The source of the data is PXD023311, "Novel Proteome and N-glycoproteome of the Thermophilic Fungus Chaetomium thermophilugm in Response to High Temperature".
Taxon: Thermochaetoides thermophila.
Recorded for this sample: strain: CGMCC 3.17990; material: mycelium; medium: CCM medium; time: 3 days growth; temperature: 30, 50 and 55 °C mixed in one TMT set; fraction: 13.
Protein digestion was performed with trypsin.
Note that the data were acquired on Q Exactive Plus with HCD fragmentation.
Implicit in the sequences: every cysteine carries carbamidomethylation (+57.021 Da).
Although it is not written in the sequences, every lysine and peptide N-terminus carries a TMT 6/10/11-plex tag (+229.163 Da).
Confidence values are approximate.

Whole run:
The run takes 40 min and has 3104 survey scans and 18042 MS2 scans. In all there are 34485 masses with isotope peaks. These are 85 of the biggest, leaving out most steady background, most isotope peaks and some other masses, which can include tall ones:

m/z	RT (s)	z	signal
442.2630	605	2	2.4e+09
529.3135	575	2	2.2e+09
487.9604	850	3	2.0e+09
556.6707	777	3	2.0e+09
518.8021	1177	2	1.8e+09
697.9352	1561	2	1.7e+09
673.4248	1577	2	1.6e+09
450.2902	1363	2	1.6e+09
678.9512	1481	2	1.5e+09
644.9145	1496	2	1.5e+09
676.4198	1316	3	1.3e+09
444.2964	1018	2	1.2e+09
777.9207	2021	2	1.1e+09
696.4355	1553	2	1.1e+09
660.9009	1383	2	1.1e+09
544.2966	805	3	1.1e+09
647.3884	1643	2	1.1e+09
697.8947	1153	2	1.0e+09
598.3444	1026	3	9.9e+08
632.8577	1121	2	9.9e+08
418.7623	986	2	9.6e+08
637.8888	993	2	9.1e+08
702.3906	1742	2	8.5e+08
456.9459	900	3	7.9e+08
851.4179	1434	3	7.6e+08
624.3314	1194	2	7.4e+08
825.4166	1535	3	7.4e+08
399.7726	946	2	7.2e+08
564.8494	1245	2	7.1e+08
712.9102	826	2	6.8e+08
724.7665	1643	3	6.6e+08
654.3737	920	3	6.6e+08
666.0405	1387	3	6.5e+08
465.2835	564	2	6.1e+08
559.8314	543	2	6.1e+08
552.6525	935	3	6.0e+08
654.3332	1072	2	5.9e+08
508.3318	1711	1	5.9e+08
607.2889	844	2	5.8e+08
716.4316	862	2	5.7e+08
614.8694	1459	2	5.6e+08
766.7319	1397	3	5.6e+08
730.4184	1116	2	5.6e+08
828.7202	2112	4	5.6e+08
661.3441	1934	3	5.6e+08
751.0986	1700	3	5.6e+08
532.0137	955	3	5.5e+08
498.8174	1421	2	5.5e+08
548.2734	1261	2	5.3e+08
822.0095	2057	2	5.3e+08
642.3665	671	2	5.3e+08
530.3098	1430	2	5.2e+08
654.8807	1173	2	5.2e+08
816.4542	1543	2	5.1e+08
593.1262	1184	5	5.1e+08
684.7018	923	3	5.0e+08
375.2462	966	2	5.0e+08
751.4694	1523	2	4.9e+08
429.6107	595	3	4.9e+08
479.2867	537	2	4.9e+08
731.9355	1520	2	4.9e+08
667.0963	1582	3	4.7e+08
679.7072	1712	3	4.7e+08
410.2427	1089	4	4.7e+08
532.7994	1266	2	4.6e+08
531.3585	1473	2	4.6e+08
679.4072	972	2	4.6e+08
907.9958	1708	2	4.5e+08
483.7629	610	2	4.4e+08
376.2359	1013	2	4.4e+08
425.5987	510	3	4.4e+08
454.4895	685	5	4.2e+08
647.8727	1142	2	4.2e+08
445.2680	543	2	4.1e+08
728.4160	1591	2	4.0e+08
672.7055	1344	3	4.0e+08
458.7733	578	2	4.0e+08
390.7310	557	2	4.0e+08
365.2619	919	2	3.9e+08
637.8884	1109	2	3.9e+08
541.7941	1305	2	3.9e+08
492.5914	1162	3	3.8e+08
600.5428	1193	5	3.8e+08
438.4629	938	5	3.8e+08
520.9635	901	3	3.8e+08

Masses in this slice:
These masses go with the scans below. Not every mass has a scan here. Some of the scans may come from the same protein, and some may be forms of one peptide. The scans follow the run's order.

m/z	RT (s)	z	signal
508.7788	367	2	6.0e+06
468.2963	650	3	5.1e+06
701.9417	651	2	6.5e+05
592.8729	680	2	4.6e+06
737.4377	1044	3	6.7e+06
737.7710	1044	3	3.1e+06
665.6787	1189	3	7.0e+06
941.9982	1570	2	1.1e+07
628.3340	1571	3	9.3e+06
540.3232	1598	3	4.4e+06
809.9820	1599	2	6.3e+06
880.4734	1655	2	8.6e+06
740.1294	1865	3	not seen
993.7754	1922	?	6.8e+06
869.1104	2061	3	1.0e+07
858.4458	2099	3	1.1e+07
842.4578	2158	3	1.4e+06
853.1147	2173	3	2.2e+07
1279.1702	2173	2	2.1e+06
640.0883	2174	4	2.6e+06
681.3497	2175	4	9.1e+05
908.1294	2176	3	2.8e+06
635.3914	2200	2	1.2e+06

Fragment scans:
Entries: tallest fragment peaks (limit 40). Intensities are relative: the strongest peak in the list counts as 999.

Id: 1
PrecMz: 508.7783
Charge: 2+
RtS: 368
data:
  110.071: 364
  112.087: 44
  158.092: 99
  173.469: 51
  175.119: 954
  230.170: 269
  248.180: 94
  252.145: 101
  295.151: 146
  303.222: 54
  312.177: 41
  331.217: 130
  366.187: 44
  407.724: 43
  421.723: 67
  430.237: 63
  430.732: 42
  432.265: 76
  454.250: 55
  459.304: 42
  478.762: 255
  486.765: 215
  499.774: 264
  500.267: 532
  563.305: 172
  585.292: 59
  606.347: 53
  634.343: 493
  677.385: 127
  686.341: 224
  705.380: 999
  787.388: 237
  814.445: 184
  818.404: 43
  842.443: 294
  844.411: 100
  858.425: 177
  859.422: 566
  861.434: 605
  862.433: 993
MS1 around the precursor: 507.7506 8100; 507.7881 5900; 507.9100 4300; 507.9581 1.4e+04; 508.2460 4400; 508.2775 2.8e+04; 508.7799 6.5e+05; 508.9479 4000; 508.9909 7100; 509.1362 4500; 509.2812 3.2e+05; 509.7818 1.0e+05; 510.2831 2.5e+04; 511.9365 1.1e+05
Candidate: TTMAAHR
ID confidence: secure
From: Putative mitochondrial carrier protein (CTHT_0008520, G0S028, Chaetomium thermophilum)
Peak assignments: b5 at 705.380, y1 at 175.119, prec-17(2+) at 500.267, b4 at 634.343, immonium H at 110.071, b6 at 842.443, intact tag at 230.170, prec-18(2+) at 499.774, y6 at 686.341, a6 at 814.445, b3 at 563.305, y2-17 at 295.151, b1 at 331.217, a5 at 677.385, y1-17 at 158.092, b2 at 432.265, b6(2+) at 421.723, y5 at 585.292, y4 at 454.250, a1 at 303.222, a4 at 606.347, immonium R-17 at 112.087, y3-17 at 366.187, y2 at 312.177

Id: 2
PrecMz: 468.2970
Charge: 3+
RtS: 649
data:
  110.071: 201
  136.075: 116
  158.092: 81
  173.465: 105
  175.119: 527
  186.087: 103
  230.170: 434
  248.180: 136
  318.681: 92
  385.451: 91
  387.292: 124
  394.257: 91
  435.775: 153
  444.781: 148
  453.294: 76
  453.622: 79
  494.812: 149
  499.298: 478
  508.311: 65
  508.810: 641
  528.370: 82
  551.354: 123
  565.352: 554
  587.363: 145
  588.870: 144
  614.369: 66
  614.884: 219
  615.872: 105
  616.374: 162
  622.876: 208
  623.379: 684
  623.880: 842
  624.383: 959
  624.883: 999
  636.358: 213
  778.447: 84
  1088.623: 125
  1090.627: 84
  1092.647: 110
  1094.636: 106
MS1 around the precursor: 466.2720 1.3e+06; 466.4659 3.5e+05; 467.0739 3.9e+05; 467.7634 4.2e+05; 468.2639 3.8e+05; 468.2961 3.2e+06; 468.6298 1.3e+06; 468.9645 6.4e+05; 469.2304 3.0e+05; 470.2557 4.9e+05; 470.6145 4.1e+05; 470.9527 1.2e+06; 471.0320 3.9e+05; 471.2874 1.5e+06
Candidate: AKETQLVR
ID confidence: secure
From: TOG domain-containing protein (CTHT_0020330, G0S3A7, Chaetomium thermophilum)
Peak assignments: b5(2+) at 508.810, b6(2+) at 565.352, y1 at 175.119, intact tag at 230.170, b7(2+) at 614.884, y5 at 616.374, b4-18(2+) at 435.775, b4(2+) at 444.781, b3(2+) at 394.257, y1-17 at 158.092

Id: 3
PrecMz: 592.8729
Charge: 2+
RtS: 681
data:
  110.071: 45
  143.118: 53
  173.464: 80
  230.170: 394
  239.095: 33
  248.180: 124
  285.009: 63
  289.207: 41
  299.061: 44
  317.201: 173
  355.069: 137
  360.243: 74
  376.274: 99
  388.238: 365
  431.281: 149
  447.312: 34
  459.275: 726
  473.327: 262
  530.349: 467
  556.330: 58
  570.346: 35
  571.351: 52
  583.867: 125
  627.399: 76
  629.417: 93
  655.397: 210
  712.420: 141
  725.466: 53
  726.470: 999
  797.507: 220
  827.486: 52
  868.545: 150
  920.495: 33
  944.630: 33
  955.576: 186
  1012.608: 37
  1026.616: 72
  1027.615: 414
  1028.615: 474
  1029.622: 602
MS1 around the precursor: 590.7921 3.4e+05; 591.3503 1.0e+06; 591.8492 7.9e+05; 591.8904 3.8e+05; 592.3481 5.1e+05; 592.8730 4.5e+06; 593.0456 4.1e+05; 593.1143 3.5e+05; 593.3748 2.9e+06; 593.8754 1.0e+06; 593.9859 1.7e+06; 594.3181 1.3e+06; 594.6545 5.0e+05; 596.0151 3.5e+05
Candidate: SAAPVGPK
ID confidence: secure
From: TOG domain-containing protein (CTHT_0020330, G0S3A7, Chaetomium thermophilum)
Peak assignments: y5 at 726.470, b3 at 459.275, y3 at 530.349, intact tag at 230.170, b2 at 388.238, y2 at 473.327, y6 at 797.507, b5 at 655.397, b1 at 317.201, y7 at 868.545, a3 at 431.281, b6 at 712.420, prec-18(2+) at 583.867, y1 at 376.274, y4 at 629.417, a5 at 627.399, a2 at 360.243, b4 at 556.330, a1 at 289.207

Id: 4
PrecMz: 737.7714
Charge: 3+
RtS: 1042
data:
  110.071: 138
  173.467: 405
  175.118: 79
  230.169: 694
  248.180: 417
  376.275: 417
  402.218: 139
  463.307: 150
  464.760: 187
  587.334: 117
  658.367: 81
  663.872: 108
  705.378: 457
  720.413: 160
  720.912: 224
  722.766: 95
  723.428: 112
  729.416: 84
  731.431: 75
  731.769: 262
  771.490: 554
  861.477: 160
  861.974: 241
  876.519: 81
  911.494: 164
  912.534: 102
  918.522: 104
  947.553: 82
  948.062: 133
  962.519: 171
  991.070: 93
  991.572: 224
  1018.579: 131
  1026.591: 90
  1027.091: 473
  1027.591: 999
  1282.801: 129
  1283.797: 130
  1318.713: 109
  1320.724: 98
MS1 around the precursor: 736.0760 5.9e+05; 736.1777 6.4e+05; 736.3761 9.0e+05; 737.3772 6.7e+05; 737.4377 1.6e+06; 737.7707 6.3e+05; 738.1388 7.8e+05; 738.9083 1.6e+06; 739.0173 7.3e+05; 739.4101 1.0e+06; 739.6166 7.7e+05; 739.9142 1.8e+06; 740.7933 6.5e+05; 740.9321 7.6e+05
Candidate: SAAGAANRPISTLPANIK via the M+1 peak
ID confidence: secure
From: GPI-anchored cell surface glycoprotein (CTHT_0026630, G0S6L4, Chaetomium thermophilum)
Peak assignments: intact tag at 230.169, y5 at 771.490, y1 at 376.275, prec-17(3+) at 731.769, b16(2+) iso1 at 861.974, b13(2+) iso1 at 720.912, b8(2+) at 464.760, b8-17 at 911.494, b13(2+) at 720.413, b16(2+) at 861.477, y17(2+) iso1 at 948.062, y10 iso1 at 1283.797, y10 at 1282.801, b5 at 587.334, b12(2+) at 663.872, y17(2+) at 947.553, y15(2+) at 876.519, b6 at 658.367, prec-18(3+) at 731.431

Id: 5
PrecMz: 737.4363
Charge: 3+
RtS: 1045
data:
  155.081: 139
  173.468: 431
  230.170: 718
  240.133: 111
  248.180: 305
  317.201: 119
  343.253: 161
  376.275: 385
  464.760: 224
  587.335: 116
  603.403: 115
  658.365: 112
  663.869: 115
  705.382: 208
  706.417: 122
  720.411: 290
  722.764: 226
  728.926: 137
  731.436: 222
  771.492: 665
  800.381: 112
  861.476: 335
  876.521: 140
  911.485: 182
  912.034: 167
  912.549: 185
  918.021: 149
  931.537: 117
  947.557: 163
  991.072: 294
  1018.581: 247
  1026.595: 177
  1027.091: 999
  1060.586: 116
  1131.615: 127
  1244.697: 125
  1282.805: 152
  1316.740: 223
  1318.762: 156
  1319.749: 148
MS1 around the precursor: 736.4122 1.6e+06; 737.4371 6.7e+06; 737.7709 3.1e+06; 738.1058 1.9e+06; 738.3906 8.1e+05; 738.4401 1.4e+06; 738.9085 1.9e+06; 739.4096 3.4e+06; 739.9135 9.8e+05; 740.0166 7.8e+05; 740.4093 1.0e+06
Candidate: SAAGAANRPISTLPANIK
ID confidence: secure
From: GPI-anchored cell surface glycoprotein (CTHT_0026630, G0S6L4, Chaetomium thermophilum)
Peak assignments: intact tag at 230.170, y5 at 771.492, y1 at 376.275, b16(2+) at 861.476, b13(2+) at 720.411, b8(2+) at 464.760, prec-18(3+) at 731.436, b8-17 at 911.485, y16(2+) at 912.034, y17(2+) at 947.557, y10 at 1282.805, b17(2+) at 918.021, y15(2+) at 876.521, b1 at 317.201, b5 at 587.335, b12(2+) at 663.869, y3 at 603.403, b6 at 658.365

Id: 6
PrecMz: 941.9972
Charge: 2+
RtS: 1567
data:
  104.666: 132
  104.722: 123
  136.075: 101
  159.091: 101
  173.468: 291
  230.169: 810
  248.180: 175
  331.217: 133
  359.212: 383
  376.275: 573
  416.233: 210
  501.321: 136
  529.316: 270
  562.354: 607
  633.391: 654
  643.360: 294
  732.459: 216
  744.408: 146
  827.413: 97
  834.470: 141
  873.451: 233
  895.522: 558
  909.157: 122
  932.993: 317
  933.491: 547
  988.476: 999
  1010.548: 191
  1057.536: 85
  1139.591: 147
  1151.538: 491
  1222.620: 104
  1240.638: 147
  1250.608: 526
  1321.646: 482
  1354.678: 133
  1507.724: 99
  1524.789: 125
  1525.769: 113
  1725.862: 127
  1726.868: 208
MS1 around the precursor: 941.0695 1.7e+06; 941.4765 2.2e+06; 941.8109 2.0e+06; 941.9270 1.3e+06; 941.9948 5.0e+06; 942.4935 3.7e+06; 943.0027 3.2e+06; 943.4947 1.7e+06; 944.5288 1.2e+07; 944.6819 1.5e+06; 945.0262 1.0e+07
Candidate: EGLNTEDYVAWK
ID confidence: secure
From: Glycogen [starch] synthase (CTHT_0028430, G0S7Q3, Chaetomium thermophilum)
Peak assignments: b7 at 988.476, intact tag at 230.169, y3 at 633.391, y2 at 562.354, y1 at 376.275, y5 at 895.522, prec-17(2+) at 933.491, b9 at 1250.608, b8 at 1151.538, b10 at 1321.646, b1 at 359.212, prec-18(2+) at 932.993, b4 at 643.360, b3 at 529.316, b6 at 873.451, y4 at 732.459, b2 at 416.233, y6 at 1010.548, y7 at 1139.591, y8 at 1240.638, b5 at 744.408, a3 at 501.321, a1 at 331.217, y9 at 1354.678, y11 at 1524.789, y8-18 at 1222.620, immonium Y at 136.075, immonium W at 159.091, b11 at 1507.724

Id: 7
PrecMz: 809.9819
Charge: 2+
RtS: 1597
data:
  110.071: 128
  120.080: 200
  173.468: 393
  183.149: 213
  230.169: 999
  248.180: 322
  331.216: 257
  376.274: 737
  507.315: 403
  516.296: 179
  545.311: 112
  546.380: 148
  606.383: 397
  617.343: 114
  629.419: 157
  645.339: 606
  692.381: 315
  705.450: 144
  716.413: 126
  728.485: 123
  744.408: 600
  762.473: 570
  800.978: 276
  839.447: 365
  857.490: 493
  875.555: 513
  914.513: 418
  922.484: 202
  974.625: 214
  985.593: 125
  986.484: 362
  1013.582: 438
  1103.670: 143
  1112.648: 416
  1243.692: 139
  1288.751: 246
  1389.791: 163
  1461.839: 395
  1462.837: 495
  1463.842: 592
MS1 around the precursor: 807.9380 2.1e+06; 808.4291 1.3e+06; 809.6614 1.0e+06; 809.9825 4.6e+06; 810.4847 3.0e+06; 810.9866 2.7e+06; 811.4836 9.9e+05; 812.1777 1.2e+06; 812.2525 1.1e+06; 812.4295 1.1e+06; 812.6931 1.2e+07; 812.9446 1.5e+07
Candidate: TGGAEVLGVVMK
ID confidence: secure
From: TOG domain-containing protein (CTHT_0020330, G0S3A7, Chaetomium thermophilum)
Peak assignments: intact tag at 230.169, y1 at 376.274, b5 at 645.339, b6 at 744.408, y5 at 762.473, y6 at 875.555, b7 at 857.490, b9 at 1013.582, b8 at 914.513, b10 at 1112.648, y2 at 507.315, y3 at 606.383, prec-18(2+) at 800.978, b1 at 331.216, y11 at 1288.751, y7 at 974.625, b4 at 516.296, y4 at 705.450, y8 at 1103.670, b11 at 1243.692, a6 at 716.413, a5 at 617.343

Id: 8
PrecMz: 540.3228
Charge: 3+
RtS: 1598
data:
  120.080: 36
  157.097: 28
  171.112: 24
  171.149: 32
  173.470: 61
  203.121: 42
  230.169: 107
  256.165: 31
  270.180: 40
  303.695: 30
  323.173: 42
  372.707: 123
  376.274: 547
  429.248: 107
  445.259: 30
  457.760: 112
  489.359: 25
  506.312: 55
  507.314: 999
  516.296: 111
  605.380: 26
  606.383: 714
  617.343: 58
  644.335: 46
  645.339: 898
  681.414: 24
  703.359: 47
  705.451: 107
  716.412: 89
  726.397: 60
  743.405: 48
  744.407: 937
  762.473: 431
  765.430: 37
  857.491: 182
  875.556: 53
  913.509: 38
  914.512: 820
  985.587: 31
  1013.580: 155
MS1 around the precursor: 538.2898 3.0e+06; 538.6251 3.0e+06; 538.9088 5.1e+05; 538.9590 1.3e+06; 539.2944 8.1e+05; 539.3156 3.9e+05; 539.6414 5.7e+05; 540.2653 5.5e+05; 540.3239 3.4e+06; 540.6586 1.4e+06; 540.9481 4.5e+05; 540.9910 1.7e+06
The same neutral mass as scan 7, at another charge and at about the same time. Recurring here: scan 7's b8, b9, y1, y2, y3, y4, y5 and y6.
Candidate: TGGAEVLGVVMK
ID confidence: secure
From: TOG domain-containing protein (CTHT_0020330, G0S3A7, Chaetomium thermophilum)
Peak assignments: y2 at 507.314, b6 at 744.407, b5 at 645.339, b8 at 914.512, y3 at 606.383, y1 at 376.274, y5 at 762.473, b7 at 857.491, b9 at 1013.580, b4 at 516.296, intact tag at 230.169, y4 at 705.451, a6 at 716.412, b6-18 at 726.397, a5 at 617.343, y6 at 875.556, VLG internal at 270.180, GVV internal at 256.165, a9 at 985.587, b3 at 445.259, y3(2+) at 303.695, GV internal at 157.097, LG internal at 171.112

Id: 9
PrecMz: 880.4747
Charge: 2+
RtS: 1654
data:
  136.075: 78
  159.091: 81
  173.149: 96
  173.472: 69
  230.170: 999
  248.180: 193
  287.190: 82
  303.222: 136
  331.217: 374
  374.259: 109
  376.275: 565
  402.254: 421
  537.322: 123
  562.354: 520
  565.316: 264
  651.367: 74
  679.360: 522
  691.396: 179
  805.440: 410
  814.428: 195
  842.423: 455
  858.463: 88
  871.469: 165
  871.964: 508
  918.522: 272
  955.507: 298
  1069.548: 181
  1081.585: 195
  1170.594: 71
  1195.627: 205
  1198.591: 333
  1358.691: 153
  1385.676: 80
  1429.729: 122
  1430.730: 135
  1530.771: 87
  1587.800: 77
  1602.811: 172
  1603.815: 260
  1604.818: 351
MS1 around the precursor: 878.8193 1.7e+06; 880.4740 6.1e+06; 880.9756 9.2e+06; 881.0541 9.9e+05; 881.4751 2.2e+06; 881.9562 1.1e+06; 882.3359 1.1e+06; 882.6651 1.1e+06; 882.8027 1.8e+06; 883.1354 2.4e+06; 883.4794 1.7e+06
Candidate: TAYNYLNEWK
ID confidence: secure
From: Glycogen [starch] synthase (CTHT_0028430, G0S7Q3, Chaetomium thermophilum)
Peak assignments: intact tag at 230.170, y1 at 376.275, b4 at 679.360, y2 at 562.354, prec-17(2+) at 871.964, b5 at 842.423, b2 at 402.254, y4 at 805.440, b1 at 331.217, b8 at 1198.591, b6 at 955.507, y5 at 918.522, b3 at 565.316, y7 at 1195.627, a5 at 814.428, y6 at 1081.585, b7 at 1069.548, y3 at 691.396, prec-18(2+) at 871.469, y8 at 1358.691, a1 at 303.222, y9 iso1 at 1430.730, a3 at 537.322, y9 at 1429.729, a2 at 374.259, immonium W at 159.091, immonium Y at 136.075, a4 at 651.367, a8 at 1170.594

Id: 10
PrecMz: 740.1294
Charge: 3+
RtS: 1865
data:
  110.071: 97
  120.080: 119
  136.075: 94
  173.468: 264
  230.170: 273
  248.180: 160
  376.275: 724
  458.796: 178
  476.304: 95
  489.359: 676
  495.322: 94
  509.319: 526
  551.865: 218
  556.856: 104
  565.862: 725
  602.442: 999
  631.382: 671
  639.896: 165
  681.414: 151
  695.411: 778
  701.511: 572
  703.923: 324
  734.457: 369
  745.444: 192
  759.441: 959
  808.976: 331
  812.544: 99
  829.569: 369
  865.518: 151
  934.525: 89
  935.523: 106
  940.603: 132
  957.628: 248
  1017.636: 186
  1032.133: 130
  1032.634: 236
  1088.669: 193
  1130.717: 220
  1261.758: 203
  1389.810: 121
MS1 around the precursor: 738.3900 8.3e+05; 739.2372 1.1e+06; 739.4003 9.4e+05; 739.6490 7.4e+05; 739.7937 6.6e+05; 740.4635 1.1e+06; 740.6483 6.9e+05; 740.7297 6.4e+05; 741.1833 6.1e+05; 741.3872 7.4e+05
Candidate: KLSETIMQQVLLK
ID confidence: secure
From: BAG domain-containing protein (CTHT_0068850, G0SH62, Chaetomium thermophilum)
Peak assignments: y3 at 602.442, b9(2+) at 759.441, b8(2+) at 695.411, b6(2+) at 565.862, y1 at 376.275, y2 at 489.359, b7(2+) at 631.382, y4 at 701.511, b5(2+) at 509.319, y5 at 829.569, prec-17(3+) at 734.457, b10(2+) at 808.976, intact tag at 230.170, y6 at 957.628, b6 at 1130.717, b7 at 1261.758, y7 at 1088.669, b5 at 1017.636, b4(2+) at 458.796, b11(2+) at 865.518, y6-17 at 940.603, b8 at 1389.810, b6-18(2+) at 556.856, y5-17 at 812.544

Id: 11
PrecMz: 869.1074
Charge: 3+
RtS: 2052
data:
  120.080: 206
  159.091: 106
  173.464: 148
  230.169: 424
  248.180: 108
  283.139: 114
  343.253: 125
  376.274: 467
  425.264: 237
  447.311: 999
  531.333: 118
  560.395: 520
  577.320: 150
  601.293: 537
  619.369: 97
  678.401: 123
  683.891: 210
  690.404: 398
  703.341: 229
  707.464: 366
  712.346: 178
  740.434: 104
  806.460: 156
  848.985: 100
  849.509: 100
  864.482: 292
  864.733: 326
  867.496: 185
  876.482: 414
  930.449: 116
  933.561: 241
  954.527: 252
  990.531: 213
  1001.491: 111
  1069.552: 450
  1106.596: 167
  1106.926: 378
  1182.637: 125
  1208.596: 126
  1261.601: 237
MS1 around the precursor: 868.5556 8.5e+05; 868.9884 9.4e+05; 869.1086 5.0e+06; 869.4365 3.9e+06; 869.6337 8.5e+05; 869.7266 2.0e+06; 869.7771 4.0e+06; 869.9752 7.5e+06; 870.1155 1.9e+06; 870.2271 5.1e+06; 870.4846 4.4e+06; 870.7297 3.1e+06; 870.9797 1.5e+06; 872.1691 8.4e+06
Candidate: ISM[+15.9949]LWNW[+31.9898]NTIDSCFIAK
ID confidence: probable
From: Copper transport protein (CTHT_0071990, G0SFS9, Chaetomium thermophilum)
Peak assignments: y2 at 447.311, y3 at 560.395, y1 at 376.274, y7 at 1069.552, intact tag at 230.169, b5 at 876.482, b4 at 690.404, y4 at 707.464, y6 at 954.527, b6 at 990.531, immonium F at 120.080, y5 at 867.496, b3 at 577.320, b7 at 1208.596, y8 at 1182.637, b1 at 343.253, immonium W at 159.091

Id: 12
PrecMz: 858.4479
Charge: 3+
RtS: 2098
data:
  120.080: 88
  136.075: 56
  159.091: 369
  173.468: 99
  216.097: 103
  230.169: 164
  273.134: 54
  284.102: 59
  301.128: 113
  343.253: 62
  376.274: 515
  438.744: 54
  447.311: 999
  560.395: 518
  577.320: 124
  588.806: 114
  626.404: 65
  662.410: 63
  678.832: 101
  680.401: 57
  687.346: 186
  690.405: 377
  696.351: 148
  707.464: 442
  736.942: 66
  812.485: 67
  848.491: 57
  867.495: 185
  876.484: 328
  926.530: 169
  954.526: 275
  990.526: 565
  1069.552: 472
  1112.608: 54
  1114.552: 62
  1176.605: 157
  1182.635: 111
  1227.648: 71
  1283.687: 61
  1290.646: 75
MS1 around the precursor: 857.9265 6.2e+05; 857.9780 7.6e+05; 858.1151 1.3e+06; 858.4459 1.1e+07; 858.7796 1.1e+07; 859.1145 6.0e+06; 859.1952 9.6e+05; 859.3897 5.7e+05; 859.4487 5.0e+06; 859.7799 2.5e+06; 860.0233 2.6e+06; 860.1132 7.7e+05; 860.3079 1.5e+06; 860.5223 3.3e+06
Relative to scan 11, this peptide measures about 31.98 Da lighter. The peaks in common include that scan's y1, y2, y3, y4, y5, y6, y7 and y8. Shifted by that mass: scan 11's b7 to 1176.605.
Candidate: ISM[+15.9949]LWNWNTIDSCFIAK
ID confidence: secure
From: Copper transport protein (CTHT_0071990, G0SFS9, Chaetomium thermophilum)
Peak assignments: y2 at 447.311, b6 at 990.526, y3 at 560.395, y1 at 376.274, y7 at 1069.552, y4 at 707.464, b4 at 690.405, immonium W at 159.091, b5 at 876.484, y6 at 954.526, y5 at 867.495, b6-64 at 926.530, intact tag at 230.169, b7 at 1176.605, b3 at 577.320, WN internal at 301.128, y8 at 1182.635, NT internal at 216.097, immonium F at 120.080, b8 at 1290.646, b5-64 at 812.485, b4-64 at 626.404, a4 at 662.410, b1 at 343.253, y9 at 1283.687, a5 at 848.491, WN-28 internal at 273.134, b7-64 at 1112.608

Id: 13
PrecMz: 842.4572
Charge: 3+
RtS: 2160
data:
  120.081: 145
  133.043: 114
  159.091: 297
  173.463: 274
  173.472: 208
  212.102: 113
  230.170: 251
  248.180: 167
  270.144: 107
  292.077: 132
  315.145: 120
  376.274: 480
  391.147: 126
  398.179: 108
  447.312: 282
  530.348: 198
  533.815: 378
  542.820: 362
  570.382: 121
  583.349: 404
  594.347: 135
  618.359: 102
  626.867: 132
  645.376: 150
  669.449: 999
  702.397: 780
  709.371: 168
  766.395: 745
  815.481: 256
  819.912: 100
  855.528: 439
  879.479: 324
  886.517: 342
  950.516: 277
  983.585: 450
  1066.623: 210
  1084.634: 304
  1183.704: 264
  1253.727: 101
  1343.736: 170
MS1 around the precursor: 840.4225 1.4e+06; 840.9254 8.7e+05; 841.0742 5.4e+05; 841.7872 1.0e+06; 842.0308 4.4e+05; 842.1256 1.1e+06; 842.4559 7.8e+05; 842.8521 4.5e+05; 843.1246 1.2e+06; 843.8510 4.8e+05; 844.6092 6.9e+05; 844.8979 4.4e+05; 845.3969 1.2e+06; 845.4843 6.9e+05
Candidate: IGLGVWQTVCMVALGDM[+15.9949]AK via the M+2 peak
ID confidence: secure
From: Putative mitochondrial carrier protein (CTHT_0008520, G0S028, Chaetomium thermophilum)
Peak assignments: b5 at 669.449, y5-64 at 702.397, y5 at 766.395, y1 at 376.274, b7 at 983.585, b6 at 855.528, y7-64 at 886.517, y6 at 879.479, b8 at 1084.634, immonium W at 159.091, y2 at 447.312, y7 at 950.516, b9 at 1183.704, y6-64 at 815.481, intact tag at 230.170, b8-18 at 1066.623, y3-64 at 530.348, b10 at 1343.736, y4 at 709.371, y4-64 at 645.376, y3 at 594.347, CM internal at 292.077, VCM internal at 391.147, b4 at 570.382, WQ internal at 315.145, immonium C(cam) at 133.043

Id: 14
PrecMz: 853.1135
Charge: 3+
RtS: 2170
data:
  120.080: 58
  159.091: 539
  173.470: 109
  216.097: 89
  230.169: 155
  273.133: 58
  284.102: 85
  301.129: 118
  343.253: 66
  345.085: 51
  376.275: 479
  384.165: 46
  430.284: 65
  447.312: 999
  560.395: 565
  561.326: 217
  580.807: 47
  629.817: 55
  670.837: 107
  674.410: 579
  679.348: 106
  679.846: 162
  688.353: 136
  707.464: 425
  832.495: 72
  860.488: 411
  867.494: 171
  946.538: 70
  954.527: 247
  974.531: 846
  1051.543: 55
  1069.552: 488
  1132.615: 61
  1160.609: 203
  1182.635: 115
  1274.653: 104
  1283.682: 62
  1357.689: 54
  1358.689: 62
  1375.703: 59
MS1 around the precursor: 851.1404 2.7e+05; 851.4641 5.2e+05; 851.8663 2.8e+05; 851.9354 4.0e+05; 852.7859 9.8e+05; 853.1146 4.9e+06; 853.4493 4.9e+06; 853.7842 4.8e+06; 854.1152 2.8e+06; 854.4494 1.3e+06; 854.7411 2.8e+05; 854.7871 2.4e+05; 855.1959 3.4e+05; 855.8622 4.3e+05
Against scan 12, the neutral mass is about 16.00 Da lighter. Recurring here: scan 12's y2, y3, y4, y5, y6, y7, y8 and y9. Moved by the same mass: scan 12's b3 to 561.326, b4 to 674.410, b5 to 860.488, b6 to 974.531, b7 to 1160.609.
Candidate: ISMLWNWNTIDSCFIAK
ID confidence: secure
From: Copper transport protein (CTHT_0071990, G0SFS9, Chaetomium thermophilum)
Peak assignments: y2 at 447.312, b6 at 974.531, b4 at 674.410, y3 at 560.395, immonium W at 159.091, y7 at 1069.552, y1 at 376.275, y4 at 707.464, b5 at 860.488, y6 at 954.527, b3 at 561.326, b7 at 1160.609, y5 at 867.494, intact tag at 230.169, WN internal at 301.129, y8 at 1182.635, b8 at 1274.653, NT internal at 216.097, a5 at 832.495, a6 at 946.538, b1 at 343.253, b2 at 430.284, y9 at 1283.682, b9-18 iso1 at 1358.689, a7 at 1132.615, b9 at 1375.703, immonium F at 120.080, WN-28 internal at 273.133, y7-18 at 1051.543, b9-18 at 1357.689

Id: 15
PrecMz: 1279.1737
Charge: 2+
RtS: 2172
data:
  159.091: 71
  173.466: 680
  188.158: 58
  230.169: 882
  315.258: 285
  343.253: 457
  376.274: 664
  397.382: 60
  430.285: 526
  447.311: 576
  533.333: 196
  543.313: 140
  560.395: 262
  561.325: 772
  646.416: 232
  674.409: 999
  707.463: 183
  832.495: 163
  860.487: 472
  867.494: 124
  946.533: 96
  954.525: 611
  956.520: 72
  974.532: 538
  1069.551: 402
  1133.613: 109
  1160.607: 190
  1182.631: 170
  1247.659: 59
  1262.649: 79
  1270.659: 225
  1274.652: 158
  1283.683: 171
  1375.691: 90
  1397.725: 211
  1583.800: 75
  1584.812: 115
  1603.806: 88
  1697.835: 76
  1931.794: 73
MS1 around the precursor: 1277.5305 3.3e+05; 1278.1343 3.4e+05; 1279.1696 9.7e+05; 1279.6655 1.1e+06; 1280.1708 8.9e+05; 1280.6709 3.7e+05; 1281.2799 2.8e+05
The same neutral mass as scan 14, in a different charge state and at about the same time. Recurring here: that scan's y2, y3, y4, y5, y6, y7, y8 and y9.
Candidate: ISMLWNWNTIDSCFIAK
ID confidence: secure
From: Copper transport protein (CTHT_0071990, G0SFS9, Chaetomium thermophilum)
Peak assignments: b4 at 674.409, intact tag at 230.169, b3 at 561.325, y1 at 376.274, y6 at 954.525, y2 at 447.311, b6 at 974.532, b2 at 430.285, b5 at 860.487, b1 at 343.253, y7 at 1069.551, a1 at 315.258, y3 at 560.395, a4 at 646.416, prec-17(2+) at 1270.659, y10 at 1397.725, a3 at 533.333, b7 at 1160.607, y4 at 707.463, y9 at 1283.683, y8 at 1182.631, a5 at 832.495, b8 at 1274.652, b3-18 at 543.313, y5 at 867.494, y11 iso1 at 1584.812, a6 at 946.533, b9 at 1375.691, b11 at 1603.806, y12 at 1697.835, y11 at 1583.800, b6-18 at 956.520, immonium W at 159.091

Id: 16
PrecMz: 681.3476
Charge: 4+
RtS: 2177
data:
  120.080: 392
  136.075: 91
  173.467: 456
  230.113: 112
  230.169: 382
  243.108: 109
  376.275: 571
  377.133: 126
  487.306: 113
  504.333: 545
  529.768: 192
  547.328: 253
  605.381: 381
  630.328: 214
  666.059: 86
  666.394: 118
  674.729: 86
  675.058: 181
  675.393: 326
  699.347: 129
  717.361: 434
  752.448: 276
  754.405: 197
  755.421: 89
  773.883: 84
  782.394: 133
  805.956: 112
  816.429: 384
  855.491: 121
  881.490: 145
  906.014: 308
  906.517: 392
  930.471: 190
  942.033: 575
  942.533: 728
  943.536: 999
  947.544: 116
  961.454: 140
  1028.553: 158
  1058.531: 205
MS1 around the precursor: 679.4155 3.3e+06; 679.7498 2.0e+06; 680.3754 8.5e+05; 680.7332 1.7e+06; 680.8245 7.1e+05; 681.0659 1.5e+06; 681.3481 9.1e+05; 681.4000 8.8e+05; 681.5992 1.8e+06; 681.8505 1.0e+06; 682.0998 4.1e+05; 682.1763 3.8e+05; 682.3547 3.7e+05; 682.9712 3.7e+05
Candidate: GVEDSVNQLTQYMFEFTQK
ID confidence: secure
From: Glycogen [starch] synthase (CTHT_0028430, G0S7Q3, Chaetomium thermophilum)
Peak assignments: y1 at 376.275, y2 at 504.333, b5 at 717.361, immonium F at 120.080, b6 at 816.429, intact tag at 230.169, y3 at 605.381, y4 at 752.448, b4 at 630.328, b8 at 1058.531, b7 at 930.471, y6 at 1028.553, y5 at 881.490, b5-18 at 699.347, a3 at 487.306, immonium Y at 136.075

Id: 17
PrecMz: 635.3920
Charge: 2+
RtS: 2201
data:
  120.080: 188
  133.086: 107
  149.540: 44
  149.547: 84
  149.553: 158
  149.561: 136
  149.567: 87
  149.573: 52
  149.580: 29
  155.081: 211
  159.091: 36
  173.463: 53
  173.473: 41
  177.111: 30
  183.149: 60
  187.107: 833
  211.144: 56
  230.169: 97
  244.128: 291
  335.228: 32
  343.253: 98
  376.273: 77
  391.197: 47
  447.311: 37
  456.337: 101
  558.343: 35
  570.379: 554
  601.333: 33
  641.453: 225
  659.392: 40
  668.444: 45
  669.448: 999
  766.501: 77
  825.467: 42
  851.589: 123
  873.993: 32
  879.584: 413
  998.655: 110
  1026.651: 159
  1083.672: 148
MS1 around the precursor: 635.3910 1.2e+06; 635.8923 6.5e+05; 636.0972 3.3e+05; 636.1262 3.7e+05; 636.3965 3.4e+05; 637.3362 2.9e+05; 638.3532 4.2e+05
Candidate: LLNVPLFGPA
ID confidence: secure
From: Uncharacterized protein (CTHT_0026470, G0S6J8, Chaetomium thermophilum)
Peak assignments: b4 at 669.448, y2 at 187.107, b3 at 570.379, b6 at 879.584, y3 at 244.128, a4 at 641.453, GP internal at 155.081, immonium F at 120.080, b7 at 1026.651, b8 at 1083.672, a6 at 851.589, a7 at 998.655, b2 at 456.337, b1 at 343.253, intact tag at 230.169, b5 at 766.501, PL-28 internal at 183.149, PL internal at 211.144, y4 at 391.197, y6 at 601.333

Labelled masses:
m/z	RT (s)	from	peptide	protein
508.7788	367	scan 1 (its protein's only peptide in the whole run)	TTMAAHR	Putative mitochondrial carrier protein (G0S028) (rests on one peptide)
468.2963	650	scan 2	AKETQLVR	TOG domain-containing protein (G0S3A7)
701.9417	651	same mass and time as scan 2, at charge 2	AKETQLVR	TOG domain-containing protein (G0S3A7)
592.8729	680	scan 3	SAAPVGPK	TOG domain-containing protein (G0S3A7)
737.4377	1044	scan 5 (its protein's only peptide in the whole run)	SAAGAANRPISTLPANIK	GPI-anchored cell surface glycoprotein (G0S6L4) (rests on one peptide)
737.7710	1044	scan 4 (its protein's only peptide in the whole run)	SAAGAANRPISTLPANIK via the M+1 peak	GPI-anchored cell surface glycoprotein (G0S6L4) (rests on one peptide)
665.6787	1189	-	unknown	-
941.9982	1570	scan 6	EGLNTEDYVAWK	Glycogen [starch] synthase (G0S7Q3)
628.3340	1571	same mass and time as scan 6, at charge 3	EGLNTEDYVAWK	Glycogen [starch] synthase (G0S7Q3)
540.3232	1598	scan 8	TGGAEVLGVVMK	TOG domain-containing protein (G0S3A7)
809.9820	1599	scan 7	TGGAEVLGVVMK	TOG domain-containing protein (G0S3A7)
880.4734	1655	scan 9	TAYNYLNEWK	Glycogen [starch] synthase (G0S7Q3)
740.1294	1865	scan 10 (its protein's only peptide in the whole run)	KLSETIMQQVLLK	BAG domain-containing protein (G0SH62) (rests on one peptide)
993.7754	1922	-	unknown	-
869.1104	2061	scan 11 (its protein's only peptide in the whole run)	ISM[+15.9949]LWNW[+31.9898]NTIDSCFIAK	Copper transport protein (G0SFS9) (rests on one peptide)
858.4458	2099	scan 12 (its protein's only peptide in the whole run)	ISM[+15.9949]LWNWNTIDSCFIAK	Copper transport protein (G0SFS9) (rests on one peptide)
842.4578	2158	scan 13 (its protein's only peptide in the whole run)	IGLGVWQTVCMVALGDM[+15.9949]AK via the M+2 peak	Putative mitochondrial carrier protein (G0S028) (rests on one peptide)
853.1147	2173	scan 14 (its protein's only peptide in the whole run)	ISMLWNWNTIDSCFIAK	Copper transport protein (G0SFS9) (rests on one peptide)
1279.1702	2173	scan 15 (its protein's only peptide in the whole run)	ISMLWNWNTIDSCFIAK	Copper transport protein (G0SFS9) (rests on one peptide)
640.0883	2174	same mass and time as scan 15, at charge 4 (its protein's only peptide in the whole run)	ISMLWNWNTIDSCFIAK	Copper transport protein (G0SFS9) (rests on one peptide)
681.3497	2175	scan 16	GVEDSVNQLTQYMFEFTQK	Glycogen [starch] synthase (G0S7Q3)
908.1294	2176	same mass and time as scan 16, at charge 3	GVEDSVNQLTQYMFEFTQK	Glycogen [starch] synthase (G0S7Q3)
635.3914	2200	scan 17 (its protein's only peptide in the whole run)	LLNVPLFGPA	Uncharacterized protein (G0S6J8) (rests on one peptide)

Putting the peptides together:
- Scans 1 and 13: 2 peptides of Putative mitochondrial carrier protein (CTHT_0008520, G0S028, Chaetomium thermophilum). These scans cover residues 48-54 and 282-300 of its 315 residues.
- Scans 2, 3, 7 and 8: 3 peptides of TOG domain-containing protein (CTHT_0020330, G0S3A7, Chaetomium thermophilum). These scans cover residues 462-473, 516-523 and 713-720 of its 929 residues.
- Scans 6, 9 and 16: 3 peptides of Glycogen [starch] synthase (CTHT_0028430, G0S7Q3, Chaetomium thermophilum). These scans cover residues 110-119, 553-571 and 661-672 of its 705 residues.